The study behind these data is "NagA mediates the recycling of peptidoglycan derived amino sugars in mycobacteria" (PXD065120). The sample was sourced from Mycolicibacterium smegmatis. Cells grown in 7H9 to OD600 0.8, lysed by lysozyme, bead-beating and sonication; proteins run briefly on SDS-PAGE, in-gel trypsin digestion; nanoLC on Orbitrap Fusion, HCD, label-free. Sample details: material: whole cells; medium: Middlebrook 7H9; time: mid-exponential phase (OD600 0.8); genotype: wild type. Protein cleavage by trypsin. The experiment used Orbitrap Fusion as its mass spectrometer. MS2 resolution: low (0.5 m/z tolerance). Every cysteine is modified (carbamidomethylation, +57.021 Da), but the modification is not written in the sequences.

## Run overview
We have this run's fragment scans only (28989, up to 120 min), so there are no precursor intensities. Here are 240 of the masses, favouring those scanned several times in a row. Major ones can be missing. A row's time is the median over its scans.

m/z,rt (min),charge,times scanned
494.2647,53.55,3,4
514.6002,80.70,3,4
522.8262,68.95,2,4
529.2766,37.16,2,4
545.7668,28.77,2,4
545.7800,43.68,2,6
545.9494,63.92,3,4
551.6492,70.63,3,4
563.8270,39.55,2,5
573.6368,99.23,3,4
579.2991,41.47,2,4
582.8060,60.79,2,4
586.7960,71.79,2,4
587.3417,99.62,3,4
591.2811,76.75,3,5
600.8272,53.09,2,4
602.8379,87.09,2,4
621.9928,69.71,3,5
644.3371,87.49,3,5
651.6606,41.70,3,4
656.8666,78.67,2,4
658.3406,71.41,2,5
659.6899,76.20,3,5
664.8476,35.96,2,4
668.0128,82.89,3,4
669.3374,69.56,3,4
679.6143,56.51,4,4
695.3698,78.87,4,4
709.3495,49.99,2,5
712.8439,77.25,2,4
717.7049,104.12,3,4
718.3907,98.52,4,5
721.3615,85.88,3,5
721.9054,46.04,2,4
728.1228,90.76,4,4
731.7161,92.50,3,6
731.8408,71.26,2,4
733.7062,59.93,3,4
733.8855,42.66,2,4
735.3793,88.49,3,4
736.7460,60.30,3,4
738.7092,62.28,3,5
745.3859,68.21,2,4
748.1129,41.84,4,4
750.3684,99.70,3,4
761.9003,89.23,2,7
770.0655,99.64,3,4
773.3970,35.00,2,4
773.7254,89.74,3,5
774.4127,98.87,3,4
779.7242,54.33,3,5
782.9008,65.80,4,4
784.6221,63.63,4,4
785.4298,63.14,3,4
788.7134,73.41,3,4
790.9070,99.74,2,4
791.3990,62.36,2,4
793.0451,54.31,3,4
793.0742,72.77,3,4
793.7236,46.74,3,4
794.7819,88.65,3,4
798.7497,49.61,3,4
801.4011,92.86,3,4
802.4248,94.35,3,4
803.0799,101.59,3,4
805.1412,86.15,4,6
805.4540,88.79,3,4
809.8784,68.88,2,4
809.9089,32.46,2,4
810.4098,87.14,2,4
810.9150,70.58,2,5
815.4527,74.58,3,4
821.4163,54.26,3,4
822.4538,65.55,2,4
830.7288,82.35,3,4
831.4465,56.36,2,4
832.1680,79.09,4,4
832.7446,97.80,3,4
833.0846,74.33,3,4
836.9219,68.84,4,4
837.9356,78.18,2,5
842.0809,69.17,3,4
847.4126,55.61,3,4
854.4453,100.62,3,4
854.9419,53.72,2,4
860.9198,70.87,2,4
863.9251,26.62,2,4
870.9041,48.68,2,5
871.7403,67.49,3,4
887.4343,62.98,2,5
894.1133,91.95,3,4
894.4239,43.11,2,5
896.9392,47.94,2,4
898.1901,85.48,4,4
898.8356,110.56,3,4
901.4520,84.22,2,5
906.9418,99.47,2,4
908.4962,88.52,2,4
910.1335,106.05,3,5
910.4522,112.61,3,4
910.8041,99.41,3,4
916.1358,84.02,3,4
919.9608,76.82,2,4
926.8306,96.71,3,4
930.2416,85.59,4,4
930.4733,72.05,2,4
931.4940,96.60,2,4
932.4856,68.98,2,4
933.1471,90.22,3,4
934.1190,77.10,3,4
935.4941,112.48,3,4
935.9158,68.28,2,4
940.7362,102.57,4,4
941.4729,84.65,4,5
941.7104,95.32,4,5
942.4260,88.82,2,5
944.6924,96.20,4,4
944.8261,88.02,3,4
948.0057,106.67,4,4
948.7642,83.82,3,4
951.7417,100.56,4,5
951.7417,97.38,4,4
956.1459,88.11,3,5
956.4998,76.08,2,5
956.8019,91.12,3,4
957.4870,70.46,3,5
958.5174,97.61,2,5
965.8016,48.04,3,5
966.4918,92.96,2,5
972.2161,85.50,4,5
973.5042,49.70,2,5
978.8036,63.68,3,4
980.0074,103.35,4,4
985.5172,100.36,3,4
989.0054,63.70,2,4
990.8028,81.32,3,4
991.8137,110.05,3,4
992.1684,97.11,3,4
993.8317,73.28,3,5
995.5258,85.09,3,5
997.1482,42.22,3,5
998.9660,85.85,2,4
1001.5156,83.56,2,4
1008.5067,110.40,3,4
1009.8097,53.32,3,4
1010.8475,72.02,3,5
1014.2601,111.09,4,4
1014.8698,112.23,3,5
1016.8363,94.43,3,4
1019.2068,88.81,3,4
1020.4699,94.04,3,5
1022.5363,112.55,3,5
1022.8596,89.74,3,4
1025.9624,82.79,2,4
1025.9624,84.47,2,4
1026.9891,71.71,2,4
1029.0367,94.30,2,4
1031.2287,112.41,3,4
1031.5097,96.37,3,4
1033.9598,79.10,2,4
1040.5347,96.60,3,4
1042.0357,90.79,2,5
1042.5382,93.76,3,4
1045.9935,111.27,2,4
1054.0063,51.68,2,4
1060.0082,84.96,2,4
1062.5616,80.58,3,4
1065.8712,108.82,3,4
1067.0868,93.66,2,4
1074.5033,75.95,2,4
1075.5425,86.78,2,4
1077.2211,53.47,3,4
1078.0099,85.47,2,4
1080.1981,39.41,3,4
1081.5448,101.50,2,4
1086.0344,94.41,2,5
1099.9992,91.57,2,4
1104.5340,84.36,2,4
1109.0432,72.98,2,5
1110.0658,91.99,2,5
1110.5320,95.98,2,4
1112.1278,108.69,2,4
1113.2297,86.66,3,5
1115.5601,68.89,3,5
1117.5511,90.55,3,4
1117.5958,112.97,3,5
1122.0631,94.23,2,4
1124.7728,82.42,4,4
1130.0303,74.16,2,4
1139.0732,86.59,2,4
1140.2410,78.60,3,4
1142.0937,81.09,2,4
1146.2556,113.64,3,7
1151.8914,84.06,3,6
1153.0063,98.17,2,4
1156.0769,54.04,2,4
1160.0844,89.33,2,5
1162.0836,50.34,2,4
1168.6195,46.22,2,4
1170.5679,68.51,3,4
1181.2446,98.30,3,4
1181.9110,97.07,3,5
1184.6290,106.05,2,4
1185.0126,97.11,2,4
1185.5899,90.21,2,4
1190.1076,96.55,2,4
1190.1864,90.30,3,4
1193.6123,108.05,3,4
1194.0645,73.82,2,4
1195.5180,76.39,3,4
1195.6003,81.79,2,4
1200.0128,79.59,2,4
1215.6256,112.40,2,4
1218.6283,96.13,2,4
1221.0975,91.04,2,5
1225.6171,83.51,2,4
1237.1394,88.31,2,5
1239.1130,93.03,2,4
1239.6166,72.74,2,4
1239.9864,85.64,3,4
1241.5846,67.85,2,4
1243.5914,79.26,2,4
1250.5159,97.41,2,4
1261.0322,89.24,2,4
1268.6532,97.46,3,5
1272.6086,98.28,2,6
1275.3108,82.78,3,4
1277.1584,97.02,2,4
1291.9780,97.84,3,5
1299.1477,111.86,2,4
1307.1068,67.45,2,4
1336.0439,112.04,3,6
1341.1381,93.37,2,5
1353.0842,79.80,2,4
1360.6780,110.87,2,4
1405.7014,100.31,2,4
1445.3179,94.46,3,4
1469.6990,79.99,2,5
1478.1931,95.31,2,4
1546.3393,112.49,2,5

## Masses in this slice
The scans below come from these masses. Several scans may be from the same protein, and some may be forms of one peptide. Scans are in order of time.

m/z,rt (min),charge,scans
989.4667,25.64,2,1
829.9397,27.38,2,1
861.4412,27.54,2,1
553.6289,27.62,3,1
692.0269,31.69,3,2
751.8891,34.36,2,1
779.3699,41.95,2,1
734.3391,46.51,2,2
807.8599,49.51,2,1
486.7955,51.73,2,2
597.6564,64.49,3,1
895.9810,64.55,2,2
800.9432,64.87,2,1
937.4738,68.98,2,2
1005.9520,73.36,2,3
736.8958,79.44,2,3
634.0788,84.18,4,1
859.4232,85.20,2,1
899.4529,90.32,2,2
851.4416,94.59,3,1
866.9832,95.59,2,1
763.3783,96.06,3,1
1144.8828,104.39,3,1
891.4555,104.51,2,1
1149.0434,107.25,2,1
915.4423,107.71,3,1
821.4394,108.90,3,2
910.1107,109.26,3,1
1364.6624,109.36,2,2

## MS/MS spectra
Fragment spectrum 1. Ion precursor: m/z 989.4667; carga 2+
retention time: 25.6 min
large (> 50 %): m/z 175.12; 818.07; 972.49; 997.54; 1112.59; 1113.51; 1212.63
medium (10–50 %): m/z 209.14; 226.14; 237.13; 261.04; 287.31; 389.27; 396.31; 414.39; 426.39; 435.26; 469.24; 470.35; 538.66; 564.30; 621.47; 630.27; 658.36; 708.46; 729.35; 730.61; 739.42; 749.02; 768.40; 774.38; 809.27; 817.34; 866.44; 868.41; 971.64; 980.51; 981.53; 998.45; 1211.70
Ranking:
1. ATATSPTHVDSTTSGNQFR: confident, 99%
Peak labels: 175.12 y1 | 226.14 b3-18 | 414.39 b5-18 | 564.30 y4 | 621.47 y5 | 630.27 b7 | 708.46 y6 | 739.42 a8 | 817.34 y15^2+ | 866.44 b9 | 980.51 p-18^2+ | 981.53 b10 | 997.54 y9 | 998.45 y9 iso1 | 1112.59 y10 | 1211.70 y11

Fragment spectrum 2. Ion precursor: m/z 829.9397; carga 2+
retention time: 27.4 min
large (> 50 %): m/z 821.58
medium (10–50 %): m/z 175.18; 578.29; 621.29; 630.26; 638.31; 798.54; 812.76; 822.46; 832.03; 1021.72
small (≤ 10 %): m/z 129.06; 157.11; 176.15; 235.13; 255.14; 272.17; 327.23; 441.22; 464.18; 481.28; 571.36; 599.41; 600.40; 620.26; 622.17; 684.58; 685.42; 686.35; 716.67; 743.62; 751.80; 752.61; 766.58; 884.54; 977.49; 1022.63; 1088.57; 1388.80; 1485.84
Ranking:
1. RDSVILSLHPHNDR: confident, 99%
Peak labels: 129.06 a1 | 157.11 y1-18 | 175.18 y1 | 255.14 b2-17 | 272.17 b2 | 441.22 b4-17 | 571.36 b5 | 620.26 y5-18 | 621.29 y5-17 | 622.17 y5-17 iso1 | 638.31 y5 | 684.58 b6 | 751.80 y13^2+ | 884.54 b8 | 1021.72 b9 | 1022.63 b9 iso1 | 1088.57 y9 | 1485.84 y13-17

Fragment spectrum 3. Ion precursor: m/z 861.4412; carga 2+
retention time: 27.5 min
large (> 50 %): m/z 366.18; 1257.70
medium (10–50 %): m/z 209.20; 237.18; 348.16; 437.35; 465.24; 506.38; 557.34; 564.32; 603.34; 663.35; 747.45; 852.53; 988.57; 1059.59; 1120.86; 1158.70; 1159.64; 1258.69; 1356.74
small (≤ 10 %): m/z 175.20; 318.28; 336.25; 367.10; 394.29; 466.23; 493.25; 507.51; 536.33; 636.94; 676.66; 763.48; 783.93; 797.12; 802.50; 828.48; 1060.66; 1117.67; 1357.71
Ranking:
1. VEHVVVACSAISHASR: confident, 99%
Peak labels: 175.20 y1 | 348.16 b3-18 | 366.18 b3 | 367.10 b3 iso1 | 437.35 a4 | 465.24 b4 | 466.23 b4 iso1 | 536.33 a5 | 557.34 y5 | 564.32 b5 | 663.35 b6 | 747.45 y14^2+ | 828.48 y8 | 852.53 p-18^2+ | 988.57 y9 | 1059.59 y10 | 1060.66 y10 iso1 | 1158.70 y11 | 1159.64 y11 iso1 | 1257.70 y12 | 1258.69 y12 iso1 | 1356.74 y13 | 1357.71 y13 iso1

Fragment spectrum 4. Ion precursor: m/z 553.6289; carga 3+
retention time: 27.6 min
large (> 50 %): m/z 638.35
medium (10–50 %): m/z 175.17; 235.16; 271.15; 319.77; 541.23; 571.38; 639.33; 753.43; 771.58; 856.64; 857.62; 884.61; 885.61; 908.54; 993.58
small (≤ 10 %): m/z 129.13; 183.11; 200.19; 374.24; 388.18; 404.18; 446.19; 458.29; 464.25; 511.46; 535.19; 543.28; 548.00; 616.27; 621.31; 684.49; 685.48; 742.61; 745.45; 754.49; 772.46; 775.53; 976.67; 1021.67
Same neutral mass as scan 2, at another charge and at about the same time. Recurring here: that scan's b5, b6, b8, b9, y1 and y5.
Ranking:
1. RDSVILSLHPHNDR: confident, 99%
Peak labels: 129.13 a1 | 175.17 y1 | 271.15 y4^2+ | 319.77 y5^2+ | 388.18 y6^2+ | 404.18 y3 | 458.29 b4 | 511.46 b9^2+ | 541.23 y4 | 548.00 p-18^3+ | 571.38 b5 | 621.31 y5-17 | 638.35 y5 | 639.33 y5 iso1 | 684.49 b6 | 753.43 b7-18 | 771.58 b7 | 772.46 b7 iso1 | 775.53 y6 | 884.61 b8 | 885.61 b8 iso1 | 1021.67 b9

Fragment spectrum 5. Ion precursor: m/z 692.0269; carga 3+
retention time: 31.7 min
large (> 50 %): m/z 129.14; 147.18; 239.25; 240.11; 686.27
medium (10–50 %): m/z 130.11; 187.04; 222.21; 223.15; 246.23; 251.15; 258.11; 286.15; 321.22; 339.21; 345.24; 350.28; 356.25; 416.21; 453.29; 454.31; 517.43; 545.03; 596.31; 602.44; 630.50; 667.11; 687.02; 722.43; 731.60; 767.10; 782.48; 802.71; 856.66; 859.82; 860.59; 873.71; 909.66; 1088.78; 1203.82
Ranking:
1. QKVDAAEEDGGTDKITAVVK: confident, 99%
Peak labels: 129.14 y1-18 or b2^2+ | 147.18 y1 | 239.25 b2-18 | 240.11 b2-17 | 246.23 y2 | 345.24 y3 | 356.25 b3 | 416.21 y4 | 453.29 b4-18 | 454.31 b4-17 | 517.43 y5 | 545.03 y11^2+ | 596.31 b6-17 | 602.44 y12^2+ | 630.50 y6 | 667.11 y13^2+ | 686.27 p-18^3+ | 731.60 y14^2+ | 767.10 y15^2+ | 802.71 y16^2+ | 856.66 b17-18^2+ or y8-17 | 859.82 y17^2+ | 873.71 y8 | 909.66 y18^2+ | 1088.78 y11 | 1203.82 y12

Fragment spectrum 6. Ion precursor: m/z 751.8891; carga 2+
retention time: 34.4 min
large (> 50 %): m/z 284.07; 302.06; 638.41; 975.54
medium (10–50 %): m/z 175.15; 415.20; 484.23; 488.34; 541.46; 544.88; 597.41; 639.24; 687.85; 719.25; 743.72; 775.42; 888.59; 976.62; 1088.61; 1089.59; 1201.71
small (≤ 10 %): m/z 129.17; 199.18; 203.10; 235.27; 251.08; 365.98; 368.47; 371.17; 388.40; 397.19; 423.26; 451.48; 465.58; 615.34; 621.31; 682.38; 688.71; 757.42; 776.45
Relative to scan 2, the neutral mass is about 156.10 Da lighter. The peaks in common include that scan's y5 and y9. Moved by the same mass: that scan's b5 to 415.20 (b4 here).
Ranking:
1. DSVILSLHPHNDR: confident, 99%
Peak labels: 175.15 y1 or a2 | 203.10 b2 | 284.07 b3-18 | 302.06 b3 | 388.40 y6^2+ | 397.19 b4-18 | 415.20 b4 | 488.34 y8^2+ | 541.46 y4 or b10-18^2+ | 544.88 y9^2+ | 597.41 b6-18 | 615.34 b6 | 621.31 y5-17 | 638.41 y5 | 639.24 y5 iso1 | 743.72 p-17^2+ | 757.42 y6-18 | 775.42 y6 | 776.45 y6 iso1 | 888.59 y7 | 975.54 y8 | 976.62 y8 iso1 | 1088.61 y9 | 1089.59 y9 iso1 | 1201.71 y10

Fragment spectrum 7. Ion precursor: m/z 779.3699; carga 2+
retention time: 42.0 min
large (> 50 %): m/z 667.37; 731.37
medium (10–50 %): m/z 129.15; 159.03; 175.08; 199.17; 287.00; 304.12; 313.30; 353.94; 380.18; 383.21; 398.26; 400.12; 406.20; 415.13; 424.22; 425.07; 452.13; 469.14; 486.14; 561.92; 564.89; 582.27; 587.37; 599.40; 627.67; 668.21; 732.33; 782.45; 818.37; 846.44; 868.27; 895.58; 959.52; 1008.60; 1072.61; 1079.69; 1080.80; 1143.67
Ranking:
1. DGNQALIDPM[+15.9949]SPQR: confident, 99%
Peak labels: 175.08 y1 | 287.00 b3 | 383.21 y3-17 | 398.26 b4-17 | 400.12 y3 | 415.13 b4 | 469.14 b5-17 | 486.14 b5 | 582.27 b6-17 | 599.40 b6 | 731.37 y6 | 732.33 y6 iso1 | 846.44 y7 | 959.52 y8 | 1072.61 y9 | 1143.67 y10

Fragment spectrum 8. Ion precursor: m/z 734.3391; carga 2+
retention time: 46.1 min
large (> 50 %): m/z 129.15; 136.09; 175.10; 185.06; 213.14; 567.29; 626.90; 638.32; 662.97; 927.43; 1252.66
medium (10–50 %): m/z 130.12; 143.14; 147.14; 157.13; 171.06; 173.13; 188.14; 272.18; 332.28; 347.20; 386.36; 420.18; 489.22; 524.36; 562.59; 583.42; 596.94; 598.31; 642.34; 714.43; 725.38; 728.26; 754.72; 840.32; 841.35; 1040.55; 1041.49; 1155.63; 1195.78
Ranking:
1. NTPDISSDAFSTGR: confident, 99%
Peak labels: 157.13 y1-18 | 175.10 y1 | 188.14 a2 | 420.18 y4 | 524.36 b5-17 | 567.29 y5 | 626.90 y12^2+ | 638.32 y6 | 725.38 p-18^2+ | 840.32 y8 | 927.43 y9 | 1040.55 y10 | 1155.63 y11 | 1252.66 y12

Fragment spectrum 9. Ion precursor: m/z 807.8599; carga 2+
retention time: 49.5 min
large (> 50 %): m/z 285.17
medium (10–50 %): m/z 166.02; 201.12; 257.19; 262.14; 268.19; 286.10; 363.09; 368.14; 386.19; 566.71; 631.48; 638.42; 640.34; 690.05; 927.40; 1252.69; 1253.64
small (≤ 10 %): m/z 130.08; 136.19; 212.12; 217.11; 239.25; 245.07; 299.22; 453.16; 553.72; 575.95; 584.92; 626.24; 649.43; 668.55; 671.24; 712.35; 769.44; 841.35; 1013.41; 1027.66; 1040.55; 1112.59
Compared with scan 8, the neutral mass is about 147.04 Da heavier. The peaks in common include that scan's y6, y9, y10 and y12.
Ranking:
1. M[+15.9949]NTPDISSDAFSTGR: fairly confident, 90%
Peak labels: 245.07 b2-17 | 262.14 b2 | 363.09 b3 | 638.42 y6 | 668.55 y13-18^2+ | 671.24 b6-17 | 927.40 y9 | 1040.55 y10 | 1252.69 y12 | 1253.64 y12 iso1

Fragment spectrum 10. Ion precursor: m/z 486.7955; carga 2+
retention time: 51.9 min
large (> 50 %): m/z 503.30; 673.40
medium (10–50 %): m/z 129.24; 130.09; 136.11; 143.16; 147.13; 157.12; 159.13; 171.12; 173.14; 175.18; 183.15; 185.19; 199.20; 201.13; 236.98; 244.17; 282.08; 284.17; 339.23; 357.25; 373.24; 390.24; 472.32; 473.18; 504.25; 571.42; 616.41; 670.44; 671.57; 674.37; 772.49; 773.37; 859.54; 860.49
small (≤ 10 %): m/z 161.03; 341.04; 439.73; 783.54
Ranking:
1. LSVGIISAGR: confident, 99%
Peak labels: 157.12 y1-18 | 173.14 a2 | 175.18 y1 | 183.15 b2-18 | 201.13 b2 | 339.23 b4-18 | 357.25 b4 | 373.24 y4-17 | 390.24 y4 | 503.30 y5 | 504.25 y5 iso1 | 616.41 y6 | 670.44 b7 | 671.57 b7 iso1 | 673.40 y7 | 674.37 y7 iso1 | 772.49 y8 | 773.37 y8 iso1 | 859.54 y9 | 860.49 y9 iso1

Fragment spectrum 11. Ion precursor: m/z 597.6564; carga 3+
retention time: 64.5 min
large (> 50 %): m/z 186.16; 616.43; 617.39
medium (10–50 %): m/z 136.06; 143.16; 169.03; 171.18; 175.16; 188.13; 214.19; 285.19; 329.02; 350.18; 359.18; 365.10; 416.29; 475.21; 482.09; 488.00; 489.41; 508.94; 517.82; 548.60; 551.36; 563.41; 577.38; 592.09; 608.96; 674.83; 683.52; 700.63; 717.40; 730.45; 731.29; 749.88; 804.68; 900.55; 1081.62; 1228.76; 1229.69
Ranking:
1. NVIVHFYNSTSILQR: confident, 99%
Peak labels: 136.06 imm Y | 175.16 y1 | 186.16 a2 | 214.19 b2 | 285.19 y2-18 | 359.18 y6^2+ | 416.29 y3 | 563.41 b5 | 592.09 p-18^3+ | 616.43 y5 | 683.52 y11^2+ | 717.40 y6 | 900.55 y8-18 | 1081.62 y9 | 1228.76 y10 | 1229.69 y10 iso1

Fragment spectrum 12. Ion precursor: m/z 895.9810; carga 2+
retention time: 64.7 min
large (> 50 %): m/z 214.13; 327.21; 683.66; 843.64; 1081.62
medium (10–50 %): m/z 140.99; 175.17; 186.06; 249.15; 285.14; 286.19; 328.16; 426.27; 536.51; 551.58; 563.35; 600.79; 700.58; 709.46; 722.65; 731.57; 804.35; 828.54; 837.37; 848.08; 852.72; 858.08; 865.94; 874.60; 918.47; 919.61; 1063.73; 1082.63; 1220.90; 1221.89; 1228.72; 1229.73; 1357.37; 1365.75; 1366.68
Same neutral mass as scan 11, at another charge and at about the same time. Recurring here: that scan's b2, b5, y1, y9, y10 and y11^2+.
Ranking:
1. NVIVHFYNSTSILQR: confident, 99%
Peak labels: 175.17 y1 | 186.06 a2 | 214.13 b2 | 285.14 y2-18 | 327.21 b3 | 426.27 b4 | 563.35 b5 | 683.66 y11^2+ | 918.47 y8 | 1081.62 y9 | 1082.63 y9 iso1 | 1228.72 y10 | 1229.73 y10 iso1 | 1365.75 y11

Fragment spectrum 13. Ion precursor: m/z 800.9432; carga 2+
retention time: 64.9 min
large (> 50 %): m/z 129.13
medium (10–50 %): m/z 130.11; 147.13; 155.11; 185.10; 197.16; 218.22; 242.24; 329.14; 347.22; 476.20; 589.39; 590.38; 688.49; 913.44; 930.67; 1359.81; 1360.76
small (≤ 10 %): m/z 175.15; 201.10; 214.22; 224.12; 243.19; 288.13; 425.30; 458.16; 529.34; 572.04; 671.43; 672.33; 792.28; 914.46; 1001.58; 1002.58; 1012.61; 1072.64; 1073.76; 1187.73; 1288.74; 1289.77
Ranking:
1. KIATDAAELVLEEAK: confident, 99%
Peak labels: 129.13 y1-18 | 147.13 y1 | 201.10 y2-17 | 214.22 a2 | 218.22 y2 | 224.12 b2-18 | 242.24 b2 | 329.14 y3-18 | 347.22 y3 | 458.16 y4-18 | 476.20 y4 | 529.34 b5 | 589.39 y5 | 688.49 y6 | 792.28 p-18^2+ | 913.44 b9 | 914.46 b9 iso1 | 930.67 y8 | 1001.58 y9 | 1012.61 b10 | 1072.64 y10 | 1073.76 y10 iso1 | 1187.73 y11 | 1288.74 y12 | 1289.77 y12 iso1 | 1359.81 y13 | 1360.76 y13 iso1

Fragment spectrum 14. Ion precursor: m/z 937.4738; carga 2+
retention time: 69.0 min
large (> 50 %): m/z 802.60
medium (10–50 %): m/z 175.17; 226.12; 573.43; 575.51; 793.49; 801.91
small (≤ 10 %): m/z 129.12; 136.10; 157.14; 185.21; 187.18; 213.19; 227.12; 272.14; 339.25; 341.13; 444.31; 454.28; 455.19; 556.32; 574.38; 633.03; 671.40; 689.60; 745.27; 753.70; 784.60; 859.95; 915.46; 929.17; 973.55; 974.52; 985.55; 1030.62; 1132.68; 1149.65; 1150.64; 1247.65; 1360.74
Ranking:
1. GVDPQIDFSNIDEIRR: confident, 99%
Peak labels: 129.12 a2 | 175.17 y1 | 272.14 b3 | 341.13 a4 | 444.31 y3 | 556.32 y4-17 | 573.43 y4 | 574.38 y4 iso1 | 575.51 y9^2+ | 633.03 y10^2+ | 671.40 y5-17 | 689.60 y11^2+ | 784.60 y6-17 | 801.91 y13^2+ | 915.46 y7 | 985.55 y8-17 | 1132.68 y9-17 | 1149.65 y9 | 1247.65 y10-17 | 1360.74 y11-17

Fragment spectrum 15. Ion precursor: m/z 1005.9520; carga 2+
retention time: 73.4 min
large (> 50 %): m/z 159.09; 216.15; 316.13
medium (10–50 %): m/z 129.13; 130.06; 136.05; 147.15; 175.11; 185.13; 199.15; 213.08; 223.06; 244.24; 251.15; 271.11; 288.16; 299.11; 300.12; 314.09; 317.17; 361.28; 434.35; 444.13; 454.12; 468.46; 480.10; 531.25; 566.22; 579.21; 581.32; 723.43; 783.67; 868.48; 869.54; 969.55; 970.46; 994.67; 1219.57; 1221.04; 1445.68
Ranking:
1. WEYSPESYTGTELSYAK: confident, 99%
Peak labels: 129.13 y1-18 | 136.05 imm Y | 147.15 y1 | 288.16 a2 | 316.13 b2 | 468.46 y4 | 566.22 b4 | 581.32 y5 | 723.43 y13^2+ | 868.48 y8 | 969.55 y9 | 1219.57 y11 | 1445.68 y13

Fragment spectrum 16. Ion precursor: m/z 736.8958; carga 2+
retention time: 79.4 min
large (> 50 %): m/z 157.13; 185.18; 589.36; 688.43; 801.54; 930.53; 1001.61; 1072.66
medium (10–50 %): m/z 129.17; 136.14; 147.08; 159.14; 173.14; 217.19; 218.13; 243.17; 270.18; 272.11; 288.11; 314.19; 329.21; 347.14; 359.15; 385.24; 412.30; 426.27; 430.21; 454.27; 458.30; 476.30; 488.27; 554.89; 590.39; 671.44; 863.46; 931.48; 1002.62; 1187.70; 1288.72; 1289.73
Relative to scan 13, the neutral mass is about 128.09 Da lighter. Recurring here: scan 13's y4, y5, y6, y8, y9, y10, y11 and y12.
Ranking:
1. IATDAAELVLEEAK: confident, 99%
Peak labels: 129.17 y1-18 | 147.08 y1 | 157.13 a2 | 185.18 b2 | 329.21 y3-18 | 347.14 y3 | 454.27 b5-18 | 458.30 y4-18 | 476.30 y4 | 589.36 y5 | 590.39 y5 iso1 | 671.44 y6-17 or y13-18^2+ | 688.43 y6 | 801.54 y7 | 930.53 y8 | 931.48 y8 iso1 | 1001.61 y9 | 1002.62 y9 iso1 | 1072.66 y10 | 1187.70 y11 | 1288.72 y12 | 1289.73 y12 iso1

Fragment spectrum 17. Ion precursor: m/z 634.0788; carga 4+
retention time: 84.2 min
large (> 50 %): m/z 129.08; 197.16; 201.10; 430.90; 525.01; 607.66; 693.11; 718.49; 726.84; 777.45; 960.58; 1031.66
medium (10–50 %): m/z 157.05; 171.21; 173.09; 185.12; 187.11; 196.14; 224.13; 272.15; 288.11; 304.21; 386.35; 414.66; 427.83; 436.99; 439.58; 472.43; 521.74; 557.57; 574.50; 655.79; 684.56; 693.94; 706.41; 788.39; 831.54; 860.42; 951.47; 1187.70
Ranking:
1. IATDAAELVLEEAKKYPDTNWR: tentative, 60%
Peak labels: 157.05 a2 or y1-18 | 185.12 b2 | 272.15 b6^2+ | 472.43 b5 | 788.39 y6 | 951.47 y7 | 1031.66 y17^2+

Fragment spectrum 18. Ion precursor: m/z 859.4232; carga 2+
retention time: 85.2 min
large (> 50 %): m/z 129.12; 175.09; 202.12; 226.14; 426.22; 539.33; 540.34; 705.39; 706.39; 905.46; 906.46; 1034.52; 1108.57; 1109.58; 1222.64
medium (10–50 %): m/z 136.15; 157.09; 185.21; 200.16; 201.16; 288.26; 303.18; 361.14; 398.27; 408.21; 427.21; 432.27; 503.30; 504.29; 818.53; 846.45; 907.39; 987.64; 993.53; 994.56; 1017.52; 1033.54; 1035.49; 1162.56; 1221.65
Compared with scan 14, the neutral mass is about 156.10 Da lighter. The peaks in common include scan 14's y1. Moved by the same mass: that scan's y3 to 288.26 (y2 here), y9 to 993.53 (y8 here).
Ranking:
1. GVDPQIDFSNIDEIR: confident, 99%
Peak labels: 129.12 a2 | 157.09 b2 | 175.09 y1 | 288.26 y2 | 846.45 y7 | 993.53 y8 | 994.56 y8 iso1 | 1108.57 y9 | 1109.58 y9 iso1 | 1221.65 y10

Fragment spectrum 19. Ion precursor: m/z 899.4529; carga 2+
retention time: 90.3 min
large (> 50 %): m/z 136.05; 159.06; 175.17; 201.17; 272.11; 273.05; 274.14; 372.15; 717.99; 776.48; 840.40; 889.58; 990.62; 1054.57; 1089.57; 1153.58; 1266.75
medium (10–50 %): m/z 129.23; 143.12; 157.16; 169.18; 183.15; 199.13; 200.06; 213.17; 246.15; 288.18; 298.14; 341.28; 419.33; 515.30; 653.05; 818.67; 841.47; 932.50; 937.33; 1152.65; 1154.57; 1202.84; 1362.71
Ranking:
1. TGNVCLVTLGLNM[+15.9949]FSR: confident, 99%
Peak labels: 157.16 y1-18 | 159.06 b2 | 175.17 y1 | 273.05 b3 | 372.15 b4 | 840.40 y7 | 841.47 y7 iso1 | 1054.57 y9 | 1153.58 y10 | 1154.57 y10 iso1 | 1266.75 y11

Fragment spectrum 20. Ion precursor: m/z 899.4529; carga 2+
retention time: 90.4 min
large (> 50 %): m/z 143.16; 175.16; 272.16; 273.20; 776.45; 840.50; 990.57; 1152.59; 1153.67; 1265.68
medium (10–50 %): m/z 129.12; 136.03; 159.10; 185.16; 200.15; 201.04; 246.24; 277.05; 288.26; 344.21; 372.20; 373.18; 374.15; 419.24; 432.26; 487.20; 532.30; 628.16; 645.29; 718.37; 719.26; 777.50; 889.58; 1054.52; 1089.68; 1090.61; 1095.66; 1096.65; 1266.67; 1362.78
Same precursor as scan 19 and at about the same time. Recurring here: that scan's b2, b3, b4, y1, y7, y9 and y10.
Ranking:
1. TGNVCLVTLGLNM[+15.9949]FSR: confident, 99%
Peak labels: 159.10 b2 | 175.16 y1 | 273.20 b3 | 344.21 a4 | 372.20 b4 | 532.30 b5 | 628.16 b6-17 | 645.29 b6 | 840.50 y7 | 1054.52 y9 | 1153.67 y10

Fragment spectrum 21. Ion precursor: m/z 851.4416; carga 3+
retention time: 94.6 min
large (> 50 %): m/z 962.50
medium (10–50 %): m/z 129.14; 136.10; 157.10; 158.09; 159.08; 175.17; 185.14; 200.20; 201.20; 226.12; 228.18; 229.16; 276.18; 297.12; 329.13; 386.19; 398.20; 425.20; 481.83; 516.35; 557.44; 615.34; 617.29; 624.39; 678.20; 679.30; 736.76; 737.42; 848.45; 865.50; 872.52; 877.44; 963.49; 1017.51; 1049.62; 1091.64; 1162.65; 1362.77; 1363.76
Ranking:
1. GDAAAVAAHLTALAEVEPQLAQSYR: confident, 99%
Peak labels: 136.10 imm Y | 157.10 y1-18 | 175.17 y1 | 226.12 b3-18 | 297.12 b4-18 | 386.19 b5 | 425.20 y3 | 481.83 y8^2+ | 516.35 b12-18^2+ | 617.29 b14^2+ | 624.39 y5 | 737.42 y6 | 848.45 y7-17 | 865.50 y7 | 877.44 b10 | 962.50 y8 | 963.49 y8 iso1 | 1049.62 b12 | 1091.64 y9 | 1162.65 b13 | 1362.77 b15 | 1363.76 b15 iso1

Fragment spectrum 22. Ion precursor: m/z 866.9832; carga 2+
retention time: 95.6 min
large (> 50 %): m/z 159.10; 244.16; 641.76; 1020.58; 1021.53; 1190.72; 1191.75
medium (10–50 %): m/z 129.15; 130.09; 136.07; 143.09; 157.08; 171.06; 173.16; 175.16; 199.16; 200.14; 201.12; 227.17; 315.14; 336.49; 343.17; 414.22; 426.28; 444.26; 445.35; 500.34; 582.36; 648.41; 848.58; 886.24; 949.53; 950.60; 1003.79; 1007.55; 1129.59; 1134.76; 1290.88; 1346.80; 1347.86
Ranking:
1. TVWGVGIATSITTASLR: confident, 99%
Peak labels: 157.08 y1-18 | 159.10 imm W | 173.16 a2 | 175.16 y1 | 201.12 b2 | 426.28 b4-18 | 444.26 b4 | 582.36 b6-18 | 648.41 y6 | 848.58 y8 | 949.53 y9 | 1020.58 y10 | 1021.53 y10 iso1 | 1190.72 y12 | 1191.75 y12 iso1 | 1346.80 y14

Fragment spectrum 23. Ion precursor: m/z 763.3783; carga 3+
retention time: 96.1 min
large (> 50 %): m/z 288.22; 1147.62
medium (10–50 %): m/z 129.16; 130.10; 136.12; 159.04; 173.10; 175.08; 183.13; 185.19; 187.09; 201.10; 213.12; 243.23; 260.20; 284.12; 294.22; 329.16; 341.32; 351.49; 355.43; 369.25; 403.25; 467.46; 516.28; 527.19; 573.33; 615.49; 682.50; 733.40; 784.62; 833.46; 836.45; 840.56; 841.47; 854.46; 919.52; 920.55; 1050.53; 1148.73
Ranking:
1. TWPDKVIETAPMWCAVDLR: confident, 99%
Peak labels: 159.04 imm W | 175.08 y1 | 260.20 a2 | 288.22 y2 | 403.25 y3 | 573.33 y5 | 733.40 y6 | 840.56 b7 | 841.47 b7 iso1 | 919.52 y7 | 920.55 y7 iso1 | 1050.53 y8 | 1147.62 y9 | 1148.73 y9 iso1

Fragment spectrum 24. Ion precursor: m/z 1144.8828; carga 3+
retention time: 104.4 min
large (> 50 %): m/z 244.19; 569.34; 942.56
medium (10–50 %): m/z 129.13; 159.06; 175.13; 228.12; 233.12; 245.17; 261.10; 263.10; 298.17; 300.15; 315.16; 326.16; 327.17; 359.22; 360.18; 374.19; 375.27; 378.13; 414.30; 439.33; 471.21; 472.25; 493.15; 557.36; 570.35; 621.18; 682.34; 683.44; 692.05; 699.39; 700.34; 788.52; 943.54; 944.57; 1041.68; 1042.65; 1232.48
Ranking:
1. GLDQM[+15.9949]KVDADAAGADM[+15.9949]DDILWQVPYLPIDPK: fairly confident, 90%
Peak labels: 129.13 y1-18 | 159.06 imm W | 244.19 y2 | 359.22 y3 | 414.30 b4 | 569.34 y5 | 570.35 y5 iso1 | 682.34 y6 | 788.52 b7 | 942.56 y8 | 943.54 y8 iso1 | 1041.68 y9

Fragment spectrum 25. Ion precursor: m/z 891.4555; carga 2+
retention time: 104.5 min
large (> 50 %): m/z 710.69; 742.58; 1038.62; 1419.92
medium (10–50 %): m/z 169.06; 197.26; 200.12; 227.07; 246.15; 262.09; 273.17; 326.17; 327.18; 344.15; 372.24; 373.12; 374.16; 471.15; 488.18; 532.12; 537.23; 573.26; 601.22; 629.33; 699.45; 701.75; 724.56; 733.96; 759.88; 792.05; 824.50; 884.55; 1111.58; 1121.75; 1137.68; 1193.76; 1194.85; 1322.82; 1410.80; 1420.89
Compared with scan 19, this peptide measures about 15.99 Da lighter. Recurring here: that scan's b3 and b4. Shifted by that mass: scan 19's y7 to 824.50, y9 to 1038.62, y10 to 1137.68.
Ranking:
1. TGNVCLVTLGLNMFSR: fairly confident, 90%
Peak labels: 262.09 y2 | 273.17 b3 | 344.15 a4 | 372.24 b4 | 532.12 b5 | 824.50 y7 | 1038.62 y9 | 1111.58 b11-17 | 1137.68 y10 | 1410.80 y12

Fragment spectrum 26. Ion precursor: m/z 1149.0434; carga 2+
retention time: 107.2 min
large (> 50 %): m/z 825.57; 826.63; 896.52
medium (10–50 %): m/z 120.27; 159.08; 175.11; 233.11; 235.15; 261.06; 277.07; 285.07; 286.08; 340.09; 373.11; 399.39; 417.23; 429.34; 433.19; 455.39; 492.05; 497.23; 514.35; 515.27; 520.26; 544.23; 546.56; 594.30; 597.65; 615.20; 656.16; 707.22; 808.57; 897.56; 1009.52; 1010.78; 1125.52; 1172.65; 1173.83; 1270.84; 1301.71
Ranking:
1. EMWDAFSEEYLAPITPLER: confident, 99%
Peak labels: 120.27 imm F | 159.08 imm W | 175.11 y1 | 233.11 a2 | 261.06 b2 | 286.08 y2-18 | 417.23 y3 | 497.23 y4-17 | 514.35 y4 | 515.27 y4 iso1 | 544.23 b4-18 | 615.20 b5-18 or y5 | 825.57 y7 | 896.52 y8 | 897.56 y8 iso1 | 1009.52 y9 | 1125.52 b9 | 1172.65 y10 | 1173.83 y10 iso1 | 1301.71 y11

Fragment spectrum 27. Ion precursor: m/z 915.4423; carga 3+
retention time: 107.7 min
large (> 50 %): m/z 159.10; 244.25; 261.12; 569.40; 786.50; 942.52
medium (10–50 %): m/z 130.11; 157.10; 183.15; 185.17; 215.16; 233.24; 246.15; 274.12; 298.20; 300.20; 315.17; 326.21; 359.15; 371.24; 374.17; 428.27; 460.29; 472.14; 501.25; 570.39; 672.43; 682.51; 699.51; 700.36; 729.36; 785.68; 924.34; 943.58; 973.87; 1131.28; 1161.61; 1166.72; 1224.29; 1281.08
Relative to scan 24, this peptide measures about 688.32 Da lighter. Recurring here: that scan's y2, y3, y5, y6 and y8.
Ranking:
1. VDADAAGADM[+15.9949]DDILWQVPYLPIDPK: fairly confident, 90%
Peak labels: 130.11 y1-17 | 159.10 imm W | 215.16 b2 | 244.25 y2 | 359.15 y3 | 472.14 b5 or y8^2+ | 569.40 y5 | 570.39 y5 iso1 | 682.51 y6 | 786.50 b9 | 942.52 y8 | 943.58 y8 iso1

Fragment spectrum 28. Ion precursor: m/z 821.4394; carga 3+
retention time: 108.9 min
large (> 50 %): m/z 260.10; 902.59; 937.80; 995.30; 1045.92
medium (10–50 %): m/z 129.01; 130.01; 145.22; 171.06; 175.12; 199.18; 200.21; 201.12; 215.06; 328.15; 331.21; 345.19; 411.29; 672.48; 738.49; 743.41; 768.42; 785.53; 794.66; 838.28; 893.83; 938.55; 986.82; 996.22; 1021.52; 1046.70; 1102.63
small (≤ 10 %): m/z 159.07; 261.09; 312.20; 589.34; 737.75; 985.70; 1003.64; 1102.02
Ranking:
1. SGDITDAQSIAAWALLLLYERR: confident, 99%
Peak labels: 145.22 b2 | 159.07 imm W | 175.12 y1 | 260.10 b3 | 312.20 y4^2+ | 331.21 y2 | 345.19 a4 | 589.34 b6 | 737.75 y12^2+ | 785.53 y13-18^2+ | 794.66 y13^2+ | 838.28 y14^2+ | 937.80 y16^2+ | 995.30 y17^2+ | 1045.92 y18^2+ | 1102.02 y19^2+

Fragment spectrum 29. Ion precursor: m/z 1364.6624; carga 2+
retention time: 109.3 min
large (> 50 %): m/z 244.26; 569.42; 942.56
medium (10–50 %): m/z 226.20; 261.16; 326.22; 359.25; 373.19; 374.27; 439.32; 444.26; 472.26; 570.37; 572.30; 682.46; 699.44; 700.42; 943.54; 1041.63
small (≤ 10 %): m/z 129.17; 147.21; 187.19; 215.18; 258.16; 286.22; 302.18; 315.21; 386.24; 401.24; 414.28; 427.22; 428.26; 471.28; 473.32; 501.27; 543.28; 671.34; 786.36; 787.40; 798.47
Compared with scan 27, this peptide measures about 15.99 Da lighter. Shared peaks include scan 27's b2, b9, y2, y3, y5, y6 and y8.
Ranking:
1. VDADAAGADMDDILWQVPYLPIDPK: confident, 99%
Peak labels: 129.17 y1-18 | 147.21 y1 | 187.19 a2 | 215.18 b2 | 226.20 y2-18 | 244.26 y2 | 258.16 a3 | 286.22 b3 | 359.25 y3 | 373.19 a4 | 401.24 b4 | 444.26 a5 | 472.26 b5 or y4 | 543.28 b6 | 569.42 y5 | 570.37 y5 iso1 | 572.30 a7 | 671.34 b8 | 682.46 y6 | 786.36 b9 | 942.56 y8 | 943.54 y8 iso1 | 1041.63 y9

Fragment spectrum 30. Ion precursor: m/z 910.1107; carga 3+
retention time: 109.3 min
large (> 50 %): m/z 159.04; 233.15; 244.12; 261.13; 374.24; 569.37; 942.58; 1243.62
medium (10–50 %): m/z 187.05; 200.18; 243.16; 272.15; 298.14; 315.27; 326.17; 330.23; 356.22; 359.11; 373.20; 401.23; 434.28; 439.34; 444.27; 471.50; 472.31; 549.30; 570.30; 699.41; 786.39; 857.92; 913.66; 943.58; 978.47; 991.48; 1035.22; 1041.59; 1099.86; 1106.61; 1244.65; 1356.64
Same neutral mass as scan 29, at another charge and at about the same time. The peaks in common include scan 29's b4, b9, y2, y3, y5, y8 and y9.
Ranking:
1. VDADAAGADMDDILWQVPYLPIDPK: fairly confident, 90%
Peak labels: 159.04 imm W | 187.05 a2 | 244.12 y2 | 272.15 b6^2+ | 359.11 y3 | 373.20 a4 | 401.23 b4 | 444.27 a5 | 569.37 y5 | 570.30 y5 iso1 | 786.39 b9 | 942.58 y8 | 943.58 y8 iso1 | 1041.59 y9

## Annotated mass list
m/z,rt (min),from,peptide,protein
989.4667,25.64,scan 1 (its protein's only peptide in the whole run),ATATSPTHVDSTTSGNQFR,Integral membrane protein (I7FYD3) (rests on one peptide)
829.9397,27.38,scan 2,RDSVILSLHPHNDR,leuA
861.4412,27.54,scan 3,VEHVVVACSAISHASR,Conserved alanine and leucine rich protein (I7GA12)
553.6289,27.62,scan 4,RDSVILSLHPHNDR,leuA
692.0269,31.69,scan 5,QKVDAAEEDGGTDKITAVVK,leuA
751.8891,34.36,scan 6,DSVILSLHPHNDR,leuA
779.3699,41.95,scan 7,DGNQALIDPM[+15.9949]SPQR,leuA
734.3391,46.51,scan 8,NTPDISSDAFSTGR,leuA
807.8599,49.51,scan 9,M[+15.9949]NTPDISSDAFSTGR,leuA
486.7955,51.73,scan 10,LSVGIISAGR,Conserved alanine and leucine rich protein (I7GA12)
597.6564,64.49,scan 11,NVIVHFYNSTSILQR,leuA
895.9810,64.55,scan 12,NVIVHFYNSTSILQR,leuA
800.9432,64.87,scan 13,KIATDAAELVLEEAK,leuA
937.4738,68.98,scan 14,GVDPQIDFSNIDEIRR,leuA
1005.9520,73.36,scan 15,WEYSPESYTGTELSYAK,leuA
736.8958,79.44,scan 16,IATDAAELVLEEAK,leuA
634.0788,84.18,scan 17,IATDAAELVLEEAKKYPDTNWR (uncertain),"leuA, if the peptide is right"
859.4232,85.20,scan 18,GVDPQIDFSNIDEIR,leuA
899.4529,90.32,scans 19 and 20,TGNVCLVTLGLNM[+15.9949]FSR,leuA
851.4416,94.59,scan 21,GDAAAVAAHLTALAEVEPQLAQSYR,Conserved alanine and leucine rich protein (I7GA12)
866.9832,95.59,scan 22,TVWGVGIATSITTASLR,leuA
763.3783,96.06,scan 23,TWPDKVIETAPMWCAVDLR,leuA
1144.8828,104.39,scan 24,GLDQM[+15.9949]KVDADAAGADM[+15.9949]DDILWQVPYLPIDPK,leuA
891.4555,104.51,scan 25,TGNVCLVTLGLNMFSR,leuA
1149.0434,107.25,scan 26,EMWDAFSEEYLAPITPLER,leuA
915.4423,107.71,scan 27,VDADAAGADM[+15.9949]DDILWQVPYLPIDPK,leuA
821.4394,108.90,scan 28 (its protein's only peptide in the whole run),SGDITDAQSIAAWALLLLYERR,Nudix hydrolase (A0R2H6) (rests on one peptide)
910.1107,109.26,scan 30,VDADAAGADMDDILWQVPYLPIDPK,leuA
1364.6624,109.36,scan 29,VDADAAGADMDDILWQVPYLPIDPK,leuA

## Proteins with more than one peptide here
- Scans 2, 4, 5, 6, 7, 8, 9, 11, 12, 13, 14, 15, 16, 18, 19, 20, 22, 23, 24, 25, 26, 27, 29 and 30: 18 peptides of 2-isopropylmalate synthase (leuA, I7GGA0). These scans cover residues 1-15, 60-92, 161-175, 188-202, 211-227, 275-288, 317-348, 384-414, 474-492, 495-514 and 574-590 of its 602 residues. Scan 17 may belong here too.
- Scans 3, 10 and 21: 3 peptides of Conserved alanine and leucine rich protein (MSMEI_5939, I7GA12). These scans cover residues 20-29, 41-56 and 265-289 of its 315 residues.